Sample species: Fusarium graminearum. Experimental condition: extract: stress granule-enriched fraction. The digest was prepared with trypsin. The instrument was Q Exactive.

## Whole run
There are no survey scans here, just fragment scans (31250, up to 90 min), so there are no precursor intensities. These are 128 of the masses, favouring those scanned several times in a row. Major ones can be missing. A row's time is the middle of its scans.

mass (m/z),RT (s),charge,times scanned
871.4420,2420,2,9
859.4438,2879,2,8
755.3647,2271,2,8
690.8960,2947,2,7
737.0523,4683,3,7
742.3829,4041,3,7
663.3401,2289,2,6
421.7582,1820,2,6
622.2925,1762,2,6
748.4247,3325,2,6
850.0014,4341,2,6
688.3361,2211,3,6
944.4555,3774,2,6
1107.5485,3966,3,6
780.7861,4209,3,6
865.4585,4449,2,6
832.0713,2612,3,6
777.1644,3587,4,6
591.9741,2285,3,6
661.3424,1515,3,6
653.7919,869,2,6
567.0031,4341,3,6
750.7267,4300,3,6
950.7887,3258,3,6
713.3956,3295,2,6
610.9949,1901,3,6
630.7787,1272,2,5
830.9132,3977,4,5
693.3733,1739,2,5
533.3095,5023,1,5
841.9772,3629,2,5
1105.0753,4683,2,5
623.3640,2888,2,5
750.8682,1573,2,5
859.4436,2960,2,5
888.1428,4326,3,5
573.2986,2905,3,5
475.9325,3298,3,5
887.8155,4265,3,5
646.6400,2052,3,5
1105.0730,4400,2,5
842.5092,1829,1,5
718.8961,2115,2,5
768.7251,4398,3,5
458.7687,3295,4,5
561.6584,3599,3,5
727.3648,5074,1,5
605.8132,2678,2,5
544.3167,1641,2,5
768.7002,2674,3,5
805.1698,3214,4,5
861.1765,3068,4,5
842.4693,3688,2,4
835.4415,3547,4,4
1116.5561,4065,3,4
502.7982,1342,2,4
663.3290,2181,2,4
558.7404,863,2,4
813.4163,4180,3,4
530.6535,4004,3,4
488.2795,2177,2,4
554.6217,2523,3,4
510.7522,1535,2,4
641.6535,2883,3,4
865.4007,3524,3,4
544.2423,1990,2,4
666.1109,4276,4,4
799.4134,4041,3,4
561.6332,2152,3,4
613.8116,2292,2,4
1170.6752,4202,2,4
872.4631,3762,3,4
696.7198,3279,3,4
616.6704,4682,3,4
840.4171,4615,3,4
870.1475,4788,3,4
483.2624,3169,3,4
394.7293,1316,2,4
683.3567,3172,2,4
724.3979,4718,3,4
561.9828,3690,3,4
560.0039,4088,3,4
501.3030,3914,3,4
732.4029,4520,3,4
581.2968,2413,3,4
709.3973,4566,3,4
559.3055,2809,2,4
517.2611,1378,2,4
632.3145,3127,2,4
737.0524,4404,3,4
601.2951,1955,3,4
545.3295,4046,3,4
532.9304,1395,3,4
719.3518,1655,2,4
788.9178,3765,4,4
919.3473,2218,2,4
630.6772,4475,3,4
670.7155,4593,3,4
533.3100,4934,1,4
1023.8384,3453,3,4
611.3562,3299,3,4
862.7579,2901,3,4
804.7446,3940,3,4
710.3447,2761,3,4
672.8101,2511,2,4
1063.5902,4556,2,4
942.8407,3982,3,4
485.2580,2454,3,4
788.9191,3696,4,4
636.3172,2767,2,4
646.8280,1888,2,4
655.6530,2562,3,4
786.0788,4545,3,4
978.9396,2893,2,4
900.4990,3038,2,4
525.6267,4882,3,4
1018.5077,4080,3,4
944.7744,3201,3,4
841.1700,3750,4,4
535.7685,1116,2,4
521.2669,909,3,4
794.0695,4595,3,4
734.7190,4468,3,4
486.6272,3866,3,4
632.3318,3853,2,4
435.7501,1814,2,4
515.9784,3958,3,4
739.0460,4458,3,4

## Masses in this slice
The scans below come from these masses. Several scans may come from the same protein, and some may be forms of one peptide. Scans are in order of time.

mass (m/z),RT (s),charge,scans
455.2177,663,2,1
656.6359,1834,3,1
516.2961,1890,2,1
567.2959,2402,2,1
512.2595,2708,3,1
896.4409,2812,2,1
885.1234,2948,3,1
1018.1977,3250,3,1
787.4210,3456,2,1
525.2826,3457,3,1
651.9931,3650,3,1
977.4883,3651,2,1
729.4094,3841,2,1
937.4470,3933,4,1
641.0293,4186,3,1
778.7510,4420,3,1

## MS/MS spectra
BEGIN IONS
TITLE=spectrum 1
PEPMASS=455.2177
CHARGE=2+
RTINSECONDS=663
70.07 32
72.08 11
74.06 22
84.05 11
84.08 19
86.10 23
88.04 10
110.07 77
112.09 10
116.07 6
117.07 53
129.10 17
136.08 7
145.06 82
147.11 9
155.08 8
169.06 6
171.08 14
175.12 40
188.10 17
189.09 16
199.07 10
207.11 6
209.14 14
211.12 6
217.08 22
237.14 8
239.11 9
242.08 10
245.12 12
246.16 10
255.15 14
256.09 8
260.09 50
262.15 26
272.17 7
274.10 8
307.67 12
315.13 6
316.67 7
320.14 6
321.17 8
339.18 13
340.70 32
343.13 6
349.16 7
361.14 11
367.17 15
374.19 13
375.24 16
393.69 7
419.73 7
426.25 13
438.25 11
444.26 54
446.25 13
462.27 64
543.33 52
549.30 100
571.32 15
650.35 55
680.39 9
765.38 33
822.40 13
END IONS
Interpretation: SGDTSSISR (confident)
Peaks accounted for: 74.06 imm(T) | 86.10 imm(L/I) | 88.04 imm(D) | 112.09 imm(R-NH3) | 117.07 a2 | 145.06 b2 | 171.08 internal TS-H2O | 175.12 y1 | 189.09 internal TS | 199.07 internal DT-H2O | 217.08 internal DT | 242.08 b3-H2O | 245.12 y2-NH3 | 256.09 internal GDT-H2O | 260.09 b3 | 262.15 y2 | 274.10 internal GDT | 316.67 y6-H2O^2 | 343.13 b4-H2O | 361.14 b4 | 374.19 y7-H2O^2 | 375.24 y3 | 444.26 y4-H2O | 462.27 y4 | 549.30 y5 | 650.35 y6 | 765.38 y7 | 822.40 y8

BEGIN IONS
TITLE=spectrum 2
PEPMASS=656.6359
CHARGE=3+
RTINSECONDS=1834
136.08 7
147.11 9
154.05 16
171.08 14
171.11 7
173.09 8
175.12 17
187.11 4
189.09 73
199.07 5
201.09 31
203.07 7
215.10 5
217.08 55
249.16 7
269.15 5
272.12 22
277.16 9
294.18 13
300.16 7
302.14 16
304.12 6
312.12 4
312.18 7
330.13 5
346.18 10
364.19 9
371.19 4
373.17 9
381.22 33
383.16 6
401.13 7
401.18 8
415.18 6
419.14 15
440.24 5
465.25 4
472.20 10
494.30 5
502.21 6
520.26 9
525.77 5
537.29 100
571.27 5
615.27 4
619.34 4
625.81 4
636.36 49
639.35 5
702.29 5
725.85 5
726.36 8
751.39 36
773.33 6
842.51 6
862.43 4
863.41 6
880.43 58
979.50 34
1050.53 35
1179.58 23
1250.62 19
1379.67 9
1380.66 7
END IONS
Interpretation: SESDVAEAEAVEDVPQHR (confident)
Peaks accounted for: 171.11 internal VA | 173.09 internal AE-CO | 175.12 y1 | 187.11 internal DV-CO | 189.09 a2 | 199.07 b2-H2O | 201.09 internal AE | 203.07 internal SD | 215.10 internal DV | 217.08 b2 | 269.15 y4^2 | 272.12 internal AEA | 300.16 internal VAE | 302.14 internal SDV | 304.12 b3 | 312.12 internal EAE-H2O | 312.18 y2 | 330.13 internal EAE | 371.19 internal VAEA | 373.17 internal SDVA | 401.13 b4-H2O | 415.18 internal DVAE | 419.14 b4 | 440.24 y3 | 520.26 y4-NH3 | 525.77 y9^2 | 537.29 y4 | 619.34 y5-NH3 | 625.81 y11^2 | 636.36 y5 | 725.85 y13^2 | 726.36 y13^2 iso1 | 751.39 y6 | 862.43 y7-H2O | 880.43 y7 | 979.50 y8 | 1050.53 y9 | 1179.58 y10 | 1250.62 y11

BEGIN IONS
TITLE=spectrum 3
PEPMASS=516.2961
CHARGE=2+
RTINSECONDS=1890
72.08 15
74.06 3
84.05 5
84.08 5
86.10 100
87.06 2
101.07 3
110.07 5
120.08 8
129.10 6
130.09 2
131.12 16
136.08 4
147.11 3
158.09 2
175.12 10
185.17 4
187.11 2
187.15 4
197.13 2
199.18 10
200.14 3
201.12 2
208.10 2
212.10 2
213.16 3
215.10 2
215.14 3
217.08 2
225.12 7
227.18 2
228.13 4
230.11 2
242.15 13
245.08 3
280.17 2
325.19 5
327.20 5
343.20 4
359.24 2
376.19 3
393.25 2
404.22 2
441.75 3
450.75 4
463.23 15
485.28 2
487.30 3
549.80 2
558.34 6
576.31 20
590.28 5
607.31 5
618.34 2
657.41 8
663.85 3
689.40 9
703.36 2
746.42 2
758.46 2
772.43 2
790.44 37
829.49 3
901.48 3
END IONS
Interpretation: LQTLLSSNR (confident)
Peaks accounted for: 74.06 imm(T) | 84.05 imm(Q-NH3) | 86.10 imm(L/I) | 87.06 imm(N) | 101.07 imm(Q) | 158.09 y1-NH3 | 175.12 y1 | 187.15 internal TL-CO | 197.13 internal TL-H2O | 199.18 internal LL-CO | 201.12 internal LS | 212.10 internal QT-H2O | 215.14 internal TL | 225.12 b2-NH3 | 227.18 internal LL | 230.11 internal QT | 242.15 b2 | 325.19 b3-H2O | 343.20 b3 | 376.19 y3 | 450.75 y8-H2O^2 | 463.23 y4 | 576.31 y5 | 689.40 y6 | 772.43 y7-H2O | 790.44 y7 | 901.48 y8-NH3

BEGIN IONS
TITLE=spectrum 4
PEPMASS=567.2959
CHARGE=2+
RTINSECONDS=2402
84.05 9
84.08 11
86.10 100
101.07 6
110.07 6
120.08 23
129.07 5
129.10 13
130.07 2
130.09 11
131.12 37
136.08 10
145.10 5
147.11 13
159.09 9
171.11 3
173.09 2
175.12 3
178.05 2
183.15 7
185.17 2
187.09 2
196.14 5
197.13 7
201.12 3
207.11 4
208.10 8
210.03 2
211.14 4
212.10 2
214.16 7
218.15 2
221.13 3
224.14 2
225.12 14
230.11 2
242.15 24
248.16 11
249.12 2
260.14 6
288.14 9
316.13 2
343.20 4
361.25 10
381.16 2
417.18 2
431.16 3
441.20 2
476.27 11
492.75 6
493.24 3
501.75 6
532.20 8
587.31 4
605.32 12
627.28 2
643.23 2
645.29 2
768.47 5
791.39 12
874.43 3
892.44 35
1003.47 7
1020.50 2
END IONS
Interpretation: LQTWEDLTK (confident)
Peaks accounted for: 84.05 imm(E-H2O) | 84.08 imm(K-NH3) | 86.10 imm(L/I) | 101.07 imm(Q) | 129.10 y1-H2O | 130.09 y1-NH3 | 147.11 y1 | 159.09 imm(W) | 212.10 internal QT-H2O | 214.16 a2 | 224.14 b2-H2O | 225.12 b2-NH3 | 230.11 internal QT | 242.15 b2 | 248.16 y2 | 260.14 internal TW-CO | 288.14 internal TW | 316.13 internal WE | 343.20 b3 | 361.25 y3 | 417.18 internal TWE | 431.16 internal WED | 476.27 y4 | 501.75 y8-H2O^2 | 532.20 internal TWED | 587.31 y5-H2O | 605.32 y5 | 791.39 y6 | 874.43 y7-H2O | 892.44 y7 | 1003.47 y8-NH3 | 1020.50 y8

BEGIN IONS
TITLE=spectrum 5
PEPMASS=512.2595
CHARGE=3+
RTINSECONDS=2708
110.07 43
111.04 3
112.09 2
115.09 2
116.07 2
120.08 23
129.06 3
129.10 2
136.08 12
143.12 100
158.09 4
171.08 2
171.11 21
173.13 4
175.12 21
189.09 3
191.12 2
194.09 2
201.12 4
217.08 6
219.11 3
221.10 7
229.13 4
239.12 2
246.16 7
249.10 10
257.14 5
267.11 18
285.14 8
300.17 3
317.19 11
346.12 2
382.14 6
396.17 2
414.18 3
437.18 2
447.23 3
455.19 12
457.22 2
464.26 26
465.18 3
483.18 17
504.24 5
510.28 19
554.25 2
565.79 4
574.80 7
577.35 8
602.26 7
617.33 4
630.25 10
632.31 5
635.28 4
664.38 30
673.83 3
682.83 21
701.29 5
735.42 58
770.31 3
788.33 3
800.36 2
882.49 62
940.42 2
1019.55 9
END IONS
Interpretation: AVTDEHFASIFAAR (confident)
Peaks accounted for: 110.07 imm(H) | 112.09 imm(R-NH3) | 120.08 imm(F) | 143.12 a2 | 158.09 y1-NH3 | 171.11 b2 | 173.13 internal VT-CO | 175.12 y1 | 189.09 internal TD-CO | 191.12 internal FA-CO | 201.12 internal VT | 217.08 internal TD | 219.11 internal FA | 229.13 y2-NH3 | 239.12 internal EH-CO | 246.16 y2 | 249.10 internal EH-H2O | 257.14 internal HF-CO | 267.11 internal EH | 285.14 internal HF | 300.17 y3-NH3 | 317.19 y3 | 346.12 internal TDE | 382.14 internal DEH | 396.17 internal EHF-H2O | 414.18 internal EHF | 447.23 y4-NH3 | 464.26 y4 | 483.18 internal TDEH | 510.28 y9^2 | 565.79 y10-H2O^2 | 574.80 y10^2 | 577.35 y5 | 632.31 y11^2 | 635.28 b6-H2O | 664.38 y6 | 673.83 y12-H2O^2 | 682.83 y12^2 | 735.42 y7 | 800.36 b7 | 882.49 y8 | 940.42 b9-H2O | 1019.55 y9

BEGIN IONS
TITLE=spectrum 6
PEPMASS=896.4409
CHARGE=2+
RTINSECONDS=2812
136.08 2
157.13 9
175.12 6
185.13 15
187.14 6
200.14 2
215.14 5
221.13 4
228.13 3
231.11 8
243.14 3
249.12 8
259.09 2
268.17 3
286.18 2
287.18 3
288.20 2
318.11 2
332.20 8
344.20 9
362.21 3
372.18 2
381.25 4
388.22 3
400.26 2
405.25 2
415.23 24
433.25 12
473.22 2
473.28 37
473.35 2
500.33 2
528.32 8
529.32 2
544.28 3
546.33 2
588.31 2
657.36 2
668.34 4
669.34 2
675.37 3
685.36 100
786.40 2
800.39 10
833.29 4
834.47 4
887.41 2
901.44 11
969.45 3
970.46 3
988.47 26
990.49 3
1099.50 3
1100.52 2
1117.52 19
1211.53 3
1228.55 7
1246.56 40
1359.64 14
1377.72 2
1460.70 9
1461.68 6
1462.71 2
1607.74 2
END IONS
Interpretation: ALFTIEESTDPDGQIR (confident)
Peaks accounted for: 157.13 a2 | 175.12 y1 | 185.13 b2 | 187.14 internal TI-CO | 215.14 internal TI | 221.13 internal FT-CO | 231.11 internal FT-H2O | 243.14 internal IE | 249.12 internal FT | 259.09 internal EE | 288.20 y2 | 332.20 b3 | 344.20 internal LFT-H2O | 362.21 internal LFT | 372.18 internal IEE | 405.25 a4 | 415.23 b4-H2O | 433.25 b4 | 473.28 y4 | 528.32 b5-H2O | 546.33 b5 | 588.31 y5 | 657.36 b6-H2O | 668.34 y6-NH3 | 675.37 b6 | 685.36 y6 | 786.40 b7-H2O | 800.39 y7 | 901.44 y8 | 970.46 y9-H2O | 988.47 y9 | 1099.50 y10-H2O | 1117.52 y10 | 1228.55 y11-H2O | 1246.56 y11 | 1359.64 y12 | 1460.70 y13

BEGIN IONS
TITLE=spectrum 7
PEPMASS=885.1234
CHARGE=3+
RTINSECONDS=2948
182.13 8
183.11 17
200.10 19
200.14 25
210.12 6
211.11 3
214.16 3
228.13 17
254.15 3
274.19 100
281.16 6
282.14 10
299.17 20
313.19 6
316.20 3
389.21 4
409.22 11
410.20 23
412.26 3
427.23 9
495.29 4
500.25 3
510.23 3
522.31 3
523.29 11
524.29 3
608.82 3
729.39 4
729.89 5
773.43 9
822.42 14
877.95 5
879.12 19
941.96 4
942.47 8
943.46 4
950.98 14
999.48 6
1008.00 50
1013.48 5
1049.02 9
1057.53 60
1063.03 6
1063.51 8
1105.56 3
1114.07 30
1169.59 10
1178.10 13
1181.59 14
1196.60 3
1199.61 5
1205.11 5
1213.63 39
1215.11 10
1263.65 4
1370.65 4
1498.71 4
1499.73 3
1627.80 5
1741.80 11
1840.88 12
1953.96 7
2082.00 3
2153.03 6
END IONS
Interpretation: QVAQIVNEQGEQLGSIADRVEDVR (confident)
Peaks accounted for: 200.10 internal AQ | 200.14 a2 | 210.12 b2-H2O | 211.11 b2-NH3 | 228.13 b2 | 274.19 y2 | 281.16 b3-H2O | 282.14 b3-NH3 | 299.17 b3 | 313.19 internal AQI | 389.21 y3 | 409.22 b4-H2O | 410.20 b4-NH3 | 412.26 internal VAQI | 427.23 b4 | 500.25 y4-H2O | 522.31 b5-H2O | 523.29 b5-NH3 | 608.82 y11^2 | 729.39 y13^2 | 729.89 y13^2 iso1 | 773.43 y6 | 822.42 y15^2 | 879.12 parent-H2O^3 | 941.96 y17-H2O^2 | 942.47 y8-NH3 | 950.98 y17^2 | 999.48 y18-NH3^2 | 1008.00 y18^2 | 1049.02 y19-NH3^2 | 1057.53 y19^2 | 1105.56 y20-NH3^2 | 1114.07 y20^2 | 1169.59 y21-NH3^2 | 1178.10 y21^2 | 1181.59 b22-H2O^2 | 1196.60 b11 | 1199.61 y11-NH3 | 1205.11 y22-NH3^2 | 1213.63 y22^2

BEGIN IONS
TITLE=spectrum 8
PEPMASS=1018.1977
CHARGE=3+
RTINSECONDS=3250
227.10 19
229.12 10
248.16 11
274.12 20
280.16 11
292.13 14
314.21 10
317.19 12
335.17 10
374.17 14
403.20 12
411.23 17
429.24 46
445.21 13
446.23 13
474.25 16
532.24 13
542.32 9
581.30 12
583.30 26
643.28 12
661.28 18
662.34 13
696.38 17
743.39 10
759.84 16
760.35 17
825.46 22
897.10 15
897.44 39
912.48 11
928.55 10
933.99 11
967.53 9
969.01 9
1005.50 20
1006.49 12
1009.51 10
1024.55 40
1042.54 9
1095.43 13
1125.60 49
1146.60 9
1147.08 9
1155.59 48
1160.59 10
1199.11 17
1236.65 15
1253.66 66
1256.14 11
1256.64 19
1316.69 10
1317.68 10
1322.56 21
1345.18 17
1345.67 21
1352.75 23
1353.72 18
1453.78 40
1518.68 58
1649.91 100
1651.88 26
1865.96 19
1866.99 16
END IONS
Interpretation: TVLDINSPEFASEPVTVQTGGTLLHEAAR (probable)
Peaks accounted for: 227.10 internal PE | 229.12 internal LD | 314.21 b3 | 317.19 y3 | 374.17 internal PEF | 411.23 b4-H2O | 429.24 b4 | 445.21 internal PEFA | 446.23 y4 | 532.24 internal PEFAS | 542.32 b5 | 583.30 y5 | 661.28 internal PEFASE | 696.38 y6 | 743.39 b7 | 825.46 y16^2 | 967.53 y9 | 969.01 y19^2 | 1024.55 y10 | 1042.54 y20^2 | 1125.60 y11 | 1146.60 y22-H2O^2 | 1147.08 y22-NH3^2 | 1155.59 y22^2 | 1199.11 y23^2 | 1236.65 y12-NH3 | 1253.66 y12 | 1256.14 y24^2 | 1256.64 y24^2 iso1 | 1352.75 y13 | 1453.78 y14 | 1649.91 y16 | 1865.96 y18

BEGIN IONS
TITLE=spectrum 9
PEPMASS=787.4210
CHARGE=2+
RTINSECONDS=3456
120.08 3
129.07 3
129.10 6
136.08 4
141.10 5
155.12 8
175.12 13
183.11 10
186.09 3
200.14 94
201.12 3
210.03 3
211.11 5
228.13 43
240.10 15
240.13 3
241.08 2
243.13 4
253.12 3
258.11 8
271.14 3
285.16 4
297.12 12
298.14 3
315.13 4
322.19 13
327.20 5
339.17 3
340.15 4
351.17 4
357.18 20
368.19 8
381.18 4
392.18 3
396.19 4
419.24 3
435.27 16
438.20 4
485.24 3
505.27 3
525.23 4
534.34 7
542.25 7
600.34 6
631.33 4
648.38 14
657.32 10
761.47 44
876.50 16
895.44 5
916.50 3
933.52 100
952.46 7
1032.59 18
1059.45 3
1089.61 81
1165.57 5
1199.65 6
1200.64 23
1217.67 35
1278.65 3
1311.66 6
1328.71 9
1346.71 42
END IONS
Interpretation: NIEQGVGDLNVLFR (confident)
Peaks accounted for: 120.08 imm(F) | 175.12 y1 | 186.09 internal QG | 200.14 a2 | 211.11 b2-NH3 | 228.13 b2 | 240.10 internal EQ-H2O | 243.13 internal IE | 258.11 internal EQ | 285.16 internal QGV | 297.12 internal EQG-H2O | 315.13 internal EQG | 322.19 y2 | 327.20 internal LNV | 339.17 b3-H2O | 340.15 b3-NH3 | 357.18 b3 | 435.27 y3 | 485.24 b4 | 525.23 b5-NH3 | 534.34 y4 | 542.25 b5 | 648.38 y5 | 761.47 y6 | 876.50 y7 | 916.50 y8-NH3 | 933.52 y8 | 1032.59 y9 | 1089.61 y10 | 1199.65 y11-H2O | 1200.64 y11-NH3 | 1217.67 y11 | 1328.71 y12-H2O | 1346.71 y12

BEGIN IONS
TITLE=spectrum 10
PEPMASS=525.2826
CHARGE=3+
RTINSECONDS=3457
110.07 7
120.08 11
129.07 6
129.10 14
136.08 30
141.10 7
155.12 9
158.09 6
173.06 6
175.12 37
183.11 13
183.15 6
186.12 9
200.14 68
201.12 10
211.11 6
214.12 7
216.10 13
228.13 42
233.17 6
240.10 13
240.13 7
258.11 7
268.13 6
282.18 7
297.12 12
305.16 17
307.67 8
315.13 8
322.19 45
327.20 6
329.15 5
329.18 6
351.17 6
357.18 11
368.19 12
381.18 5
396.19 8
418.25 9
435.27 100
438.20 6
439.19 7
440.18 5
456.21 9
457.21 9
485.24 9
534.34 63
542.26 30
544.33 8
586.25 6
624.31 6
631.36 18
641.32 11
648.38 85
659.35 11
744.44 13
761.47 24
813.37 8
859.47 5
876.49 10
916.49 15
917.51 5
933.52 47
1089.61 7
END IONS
The same neutral mass as scan 9, in a different charge state and at about the same time. The peaks in common include that scan's y2, y3, y4, y5, y6, y7, y8 and y10.
Interpretation: NIEQGVGDLNVLFR (confident)
Peaks accounted for: 120.08 imm(F) | 158.09 y1-NH3 | 173.06 internal GD | 175.12 y1 | 186.12 internal NV-CO | 200.14 a2 | 211.11 b2-NH3 | 214.12 internal NV | 228.13 b2 | 240.10 internal EQ-H2O | 258.11 internal EQ | 297.12 internal EQG-H2O | 305.16 y2-NH3 | 315.13 internal EQG | 322.19 y2 | 327.20 internal LNV | 329.15 internal GVGD | 329.18 a3 | 357.18 b3 | 418.25 y3-NH3 | 435.27 y3 | 485.24 b4 | 534.34 y4 | 542.26 b5 | 631.36 y5-NH3 | 641.32 b6 | 648.38 y5 | 744.44 y6-NH3 | 761.47 y6 | 813.37 b8 | 859.47 y7-NH3 | 876.49 y7 | 916.49 y8-NH3 | 933.52 y8 | 1089.61 y10

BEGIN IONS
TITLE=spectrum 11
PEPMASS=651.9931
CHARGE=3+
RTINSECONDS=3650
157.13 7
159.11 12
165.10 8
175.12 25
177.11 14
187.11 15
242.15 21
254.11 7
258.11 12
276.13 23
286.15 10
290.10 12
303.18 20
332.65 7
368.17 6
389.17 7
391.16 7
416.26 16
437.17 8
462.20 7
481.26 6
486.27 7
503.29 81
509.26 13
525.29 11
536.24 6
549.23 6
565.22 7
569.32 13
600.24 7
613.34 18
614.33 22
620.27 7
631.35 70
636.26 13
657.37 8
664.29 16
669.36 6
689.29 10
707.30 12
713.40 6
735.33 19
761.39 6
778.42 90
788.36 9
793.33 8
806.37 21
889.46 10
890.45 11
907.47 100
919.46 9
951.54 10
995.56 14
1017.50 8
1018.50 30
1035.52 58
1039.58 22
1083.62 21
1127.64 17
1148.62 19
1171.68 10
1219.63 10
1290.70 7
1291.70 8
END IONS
Interpretation: VSSDFQAALQEFQSLQR (confident)
Peaks accounted for: 159.11 a2 | 175.12 y1 | 187.11 b2 | 242.15 internal LQ | 258.11 internal QE | 276.13 internal FQ | 286.15 y2-NH3 | 290.10 internal SSD | 303.18 y2 | 389.17 b4 | 391.16 internal DFQ | 416.26 y3 | 437.17 internal SSDF | 462.20 internal DFQA | 486.27 y4-NH3 | 503.29 y4 | 509.26 y8-H2O^2 | 536.24 b5 | 613.34 y5-H2O | 614.33 y5-NH3 | 631.35 y5 | 664.29 b6 | 735.33 b7 | 778.42 y6 | 788.36 b8-H2O | 806.37 b8 | 889.46 y7-H2O | 907.47 y7 | 919.46 b9 | 1018.50 y8-NH3 | 1035.52 y8 | 1148.62 y9

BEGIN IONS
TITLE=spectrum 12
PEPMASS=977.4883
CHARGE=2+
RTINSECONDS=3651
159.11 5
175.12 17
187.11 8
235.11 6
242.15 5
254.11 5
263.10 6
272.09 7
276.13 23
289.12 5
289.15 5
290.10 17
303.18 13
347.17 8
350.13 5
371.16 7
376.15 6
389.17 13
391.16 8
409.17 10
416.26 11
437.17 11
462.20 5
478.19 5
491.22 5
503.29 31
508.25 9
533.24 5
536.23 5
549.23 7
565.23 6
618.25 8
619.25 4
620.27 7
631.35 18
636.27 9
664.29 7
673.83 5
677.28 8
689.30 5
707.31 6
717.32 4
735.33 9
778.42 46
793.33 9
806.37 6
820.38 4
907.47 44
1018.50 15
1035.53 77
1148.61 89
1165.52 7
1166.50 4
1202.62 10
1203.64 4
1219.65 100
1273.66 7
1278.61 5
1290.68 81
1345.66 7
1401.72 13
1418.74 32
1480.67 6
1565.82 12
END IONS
The same neutral mass as scan 11, in a different charge state and at about the same time. Recurring here: scan 11's y2, y3, y4, y5, y6, y7, y8 and y9.
Interpretation: VSSDFQAALQEFQSLQR (confident)
Peaks accounted for: 159.11 a2 | 175.12 y1 | 187.11 b2 | 235.11 internal DF-CO | 242.15 internal LQ | 263.10 internal DF | 272.09 internal SSD-H2O | 276.13 internal FQ | 290.10 internal SSD | 303.18 y2 | 347.17 internal FQA | 350.13 internal SDF | 371.16 b4-H2O | 389.17 b4 | 391.16 internal DFQ | 416.26 y3 | 437.17 internal SSDF | 462.20 internal DFQA | 478.19 internal SDFQ | 503.29 y4 | 508.25 a5 | 533.24 internal QEFQ | 536.23 b5 | 631.35 y5 | 664.29 b6 | 717.32 b7-H2O | 735.33 b7 | 778.42 y6 | 806.37 b8 | 907.47 y7 | 1018.50 y8-NH3 | 1035.53 y8 | 1148.61 y9 | 1202.62 y10-NH3 | 1219.65 y10 | 1273.66 y11-NH3 | 1290.68 y11 | 1401.72 y12-NH3 | 1418.74 y12 | 1565.82 y13

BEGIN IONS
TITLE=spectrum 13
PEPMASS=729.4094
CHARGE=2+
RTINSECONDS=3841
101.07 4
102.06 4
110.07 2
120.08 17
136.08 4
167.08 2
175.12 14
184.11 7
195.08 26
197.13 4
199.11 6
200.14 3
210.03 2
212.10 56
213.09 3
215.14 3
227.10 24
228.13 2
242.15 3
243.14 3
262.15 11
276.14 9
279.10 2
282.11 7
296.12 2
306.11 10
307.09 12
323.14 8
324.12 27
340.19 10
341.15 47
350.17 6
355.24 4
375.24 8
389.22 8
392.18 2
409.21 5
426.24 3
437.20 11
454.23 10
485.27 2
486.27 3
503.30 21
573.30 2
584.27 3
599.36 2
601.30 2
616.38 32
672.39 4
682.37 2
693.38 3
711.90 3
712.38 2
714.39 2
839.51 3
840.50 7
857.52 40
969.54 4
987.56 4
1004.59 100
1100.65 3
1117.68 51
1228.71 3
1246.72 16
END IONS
Interpretation: NPEIFQLLQLSR (confident)
Peaks accounted for: 101.07 imm(Q) | 102.06 imm(E) | 120.08 imm(F) | 175.12 y1 | 184.11 a2 | 195.08 b2-NH3 | 199.11 internal PE-CO | 212.10 b2 | 215.14 internal EI-CO | 227.10 internal PE | 242.15 internal QL | 243.14 internal EI | 262.15 y2 | 276.14 internal FQ | 323.14 b3-H2O | 324.12 b3-NH3 | 340.19 internal PEI | 341.15 b3 | 355.24 internal QLL | 375.24 y3 | 389.22 internal IFQ | 426.24 a4 | 437.20 b4-NH3 | 454.23 b4 | 486.27 y4-NH3 | 503.30 y4 | 573.30 a5 | 584.27 b5-NH3 | 599.36 y5-NH3 | 601.30 b5 | 616.38 y5 | 672.39 y11^2 | 839.51 y7-H2O | 840.50 y7-NH3 | 857.52 y7 | 987.56 y8-NH3 | 1004.59 y8 | 1100.65 y9-NH3 | 1117.68 y9 | 1228.71 y10-H2O | 1246.72 y10

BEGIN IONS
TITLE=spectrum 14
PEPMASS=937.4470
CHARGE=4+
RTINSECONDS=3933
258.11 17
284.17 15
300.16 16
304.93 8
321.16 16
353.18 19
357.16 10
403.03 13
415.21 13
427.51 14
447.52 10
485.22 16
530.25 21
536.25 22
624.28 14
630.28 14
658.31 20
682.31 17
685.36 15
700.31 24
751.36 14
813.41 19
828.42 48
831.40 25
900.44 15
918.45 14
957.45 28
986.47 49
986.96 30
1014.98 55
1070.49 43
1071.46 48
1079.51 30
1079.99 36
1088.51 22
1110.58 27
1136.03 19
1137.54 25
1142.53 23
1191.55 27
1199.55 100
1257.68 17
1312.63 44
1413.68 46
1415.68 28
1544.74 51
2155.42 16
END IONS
Interpretation: LADTESTLSSTIEQLEGPMAQMTIGGQEGQEVMHK (confident)
Peaks accounted for: 258.11 internal EQ | 284.17 y2 | 300.16 b3 | 357.16 internal GPMA | 415.21 y3 | 530.25 b5 | 700.31 b7-H2O | 813.41 b8-H2O | 828.42 y7 | 831.40 b8 | 900.44 b9-H2O | 918.45 b9 | 957.45 y8 | 986.47 y18^2 | 1014.98 y19^2 | 1070.49 y20-H2O^2 | 1079.51 y20^2 | 1088.51 b11-H2O | 1136.03 y21^2 | 1142.53 y10 | 1191.55 y22-NH3^2 | 1199.55 y11 | 1312.63 y12 | 1413.68 y13 | 1544.74 y14

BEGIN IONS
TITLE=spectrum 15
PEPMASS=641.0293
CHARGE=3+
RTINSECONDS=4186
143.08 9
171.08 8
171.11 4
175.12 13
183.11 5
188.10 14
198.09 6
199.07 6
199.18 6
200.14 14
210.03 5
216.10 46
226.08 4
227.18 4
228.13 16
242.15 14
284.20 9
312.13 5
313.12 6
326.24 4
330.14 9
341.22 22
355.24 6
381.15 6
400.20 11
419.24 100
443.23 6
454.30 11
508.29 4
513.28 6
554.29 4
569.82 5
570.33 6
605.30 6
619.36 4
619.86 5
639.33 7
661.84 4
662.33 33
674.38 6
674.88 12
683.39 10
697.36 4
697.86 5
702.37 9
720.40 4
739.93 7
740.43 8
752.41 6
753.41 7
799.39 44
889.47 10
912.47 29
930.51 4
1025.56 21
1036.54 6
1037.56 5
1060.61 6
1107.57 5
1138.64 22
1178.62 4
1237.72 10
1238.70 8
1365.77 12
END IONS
Interpretation: NTNLIQVLLLHGADPFR (confident)
Peaks accounted for: 175.12 y1 | 188.10 a2 | 198.09 b2-H2O | 199.07 b2-NH3 | 199.18 internal LI-CO | 200.14 internal NL-CO | 216.10 b2 | 227.18 internal LI | 228.13 internal NL | 242.15 internal IQ | 312.13 b3-H2O | 313.12 b3-NH3 | 326.24 internal VLL | 330.14 b3 | 341.22 internal NLI | 355.24 internal LIQ | 381.15 internal HGAD | 400.20 y7^2 | 419.24 y3 | 443.23 b4 | 454.30 internal LIQV | 513.28 y9^2 | 569.82 y10^2 | 570.33 y10^2 iso1 | 605.30 y5 | 619.36 y11^2 | 619.86 y11^2 iso1 | 662.33 y6 | 674.38 y12-H2O^2 | 674.88 y12-NH3^2 | 683.39 y12^2 | 739.93 y13^2 | 740.43 y13^2 iso1 | 799.39 y7 | 912.47 y8 | 1025.56 y9 | 1138.64 y10 | 1237.72 y11 | 1365.77 y12

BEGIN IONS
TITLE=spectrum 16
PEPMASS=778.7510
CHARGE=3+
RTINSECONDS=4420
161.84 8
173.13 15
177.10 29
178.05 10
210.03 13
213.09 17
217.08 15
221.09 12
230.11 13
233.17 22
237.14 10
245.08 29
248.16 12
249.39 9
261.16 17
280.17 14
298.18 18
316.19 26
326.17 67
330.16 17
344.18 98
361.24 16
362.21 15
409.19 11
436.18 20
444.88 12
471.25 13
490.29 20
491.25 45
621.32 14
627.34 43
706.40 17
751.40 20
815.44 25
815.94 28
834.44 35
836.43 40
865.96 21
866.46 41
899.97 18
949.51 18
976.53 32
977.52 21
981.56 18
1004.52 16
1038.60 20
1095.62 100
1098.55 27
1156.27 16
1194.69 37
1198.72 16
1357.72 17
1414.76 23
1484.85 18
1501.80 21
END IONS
Interpretation: (ac)-TSIFLTGASGYVGGQLLHELTK (confident)
Peaks accounted for: 213.09 b2-H2O | 230.11 internal TGA | 233.17 internal IF-CO | 237.14 y4-NH3^2 | 248.16 y2 | 261.16 internal IF | 316.19 a3 | 326.17 b3-H2O | 344.18 b3 | 361.24 y3 | 362.21 y6-NH3^2 | 490.29 y4 | 491.25 b4 | 627.34 y5 | 751.40 y14^2 | 815.44 y16^2 | 815.94 y16^2 iso1 | 865.96 y17^2 | 866.46 y17^2 iso1 | 981.56 y8 | 1038.60 y9 | 1095.62 y10 | 1194.69 y11 | 1357.72 y12 | 1414.76 y13 | 1501.80 y14

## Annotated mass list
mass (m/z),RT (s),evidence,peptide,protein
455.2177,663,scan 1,SGDTSSISR,PH domain-containing protein (A0A2H3G0A5)
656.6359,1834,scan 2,SESDVAEAEAVEDVPQHR,Small ribosomal subunit protein mS38 (A0A2H3H9P0)
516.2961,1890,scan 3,LQTLLSSNR,t-SNARE coiled-coil homology domain-containing protein (A0A2H3HG24)
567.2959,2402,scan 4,LQTWEDLTK,t-SNARE coiled-coil homology domain-containing protein (A0A2H3HG24)
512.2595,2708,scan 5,AVTDEHFASIFAAR,Small ribosomal subunit protein mS38 (A0A2H3H9P0)
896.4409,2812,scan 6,ALFTIEESTDPDGQIR,Small ribosomal subunit protein mS38 (A0A2H3H9P0)
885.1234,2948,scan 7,QVAQIVNEQGEQLGSIADRVEDVR,t-SNARE coiled-coil homology domain-containing protein (A0A2H3HG24)
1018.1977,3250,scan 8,TVLDINSPEFASEPVTVQTGGTLLHEAAR,PH domain-containing protein (A0A2H3G0A5)
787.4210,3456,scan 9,NIEQGVGDLNVLFR,t-SNARE coiled-coil homology domain-containing protein (A0A2H3HG24)
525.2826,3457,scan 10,NIEQGVGDLNVLFR,t-SNARE coiled-coil homology domain-containing protein (A0A2H3HG24)
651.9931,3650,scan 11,VSSDFQAALQEFQSLQR,t-SNARE coiled-coil homology domain-containing protein (A0A2H3HG24)
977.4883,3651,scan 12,VSSDFQAALQEFQSLQR,t-SNARE coiled-coil homology domain-containing protein (A0A2H3HG24)
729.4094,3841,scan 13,NPEIFQLLQLSR,PH domain-containing protein (A0A2H3G0A5)
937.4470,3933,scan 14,LADTESTLSSTIEQLEGPMAQMTIGGQEGQEVMHK,Small ribosomal subunit protein mS38 (A0A2H3H9P0)
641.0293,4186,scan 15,NTNLIQVLLLHGADPFR,PH domain-containing protein (A0A2H3G0A5)
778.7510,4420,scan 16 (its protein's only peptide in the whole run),(ac)-TSIFLTGASGYVGGQLLHELTK,"Chromosome 1, complete genome (I1R9J6) (rests on one peptide)"

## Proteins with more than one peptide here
- Scans 1, 8, 13 and 15: 4 peptides of PH domain-containing protein (FUG_LOCUS540, A0A2H3G0A5, Gibberella zeae). These scans cover residues 118-126, 232-243, 277-305 and 308-324 of its 1279 residues.
- Scans 2, 5, 6 and 14: 4 peptides of Small ribosomal subunit protein mS38 (FUG_LOCUS541889, A0A2H3H9P0, Gibberella zeae). These scans cover residues 131-144, 150-184, 225-242 and 246-261 of its 332 residues.
- Scans 3, 4, 7, 9, 10, 11 and 12: 5 peptides of t-SNARE coiled-coil homology domain-containing protein (FUG_LOCUS474713, A0A2H3HG24, Gibberella zeae). These scans cover residues 29-37, 80-88, 97-113 and 178-215 of its 260 residues.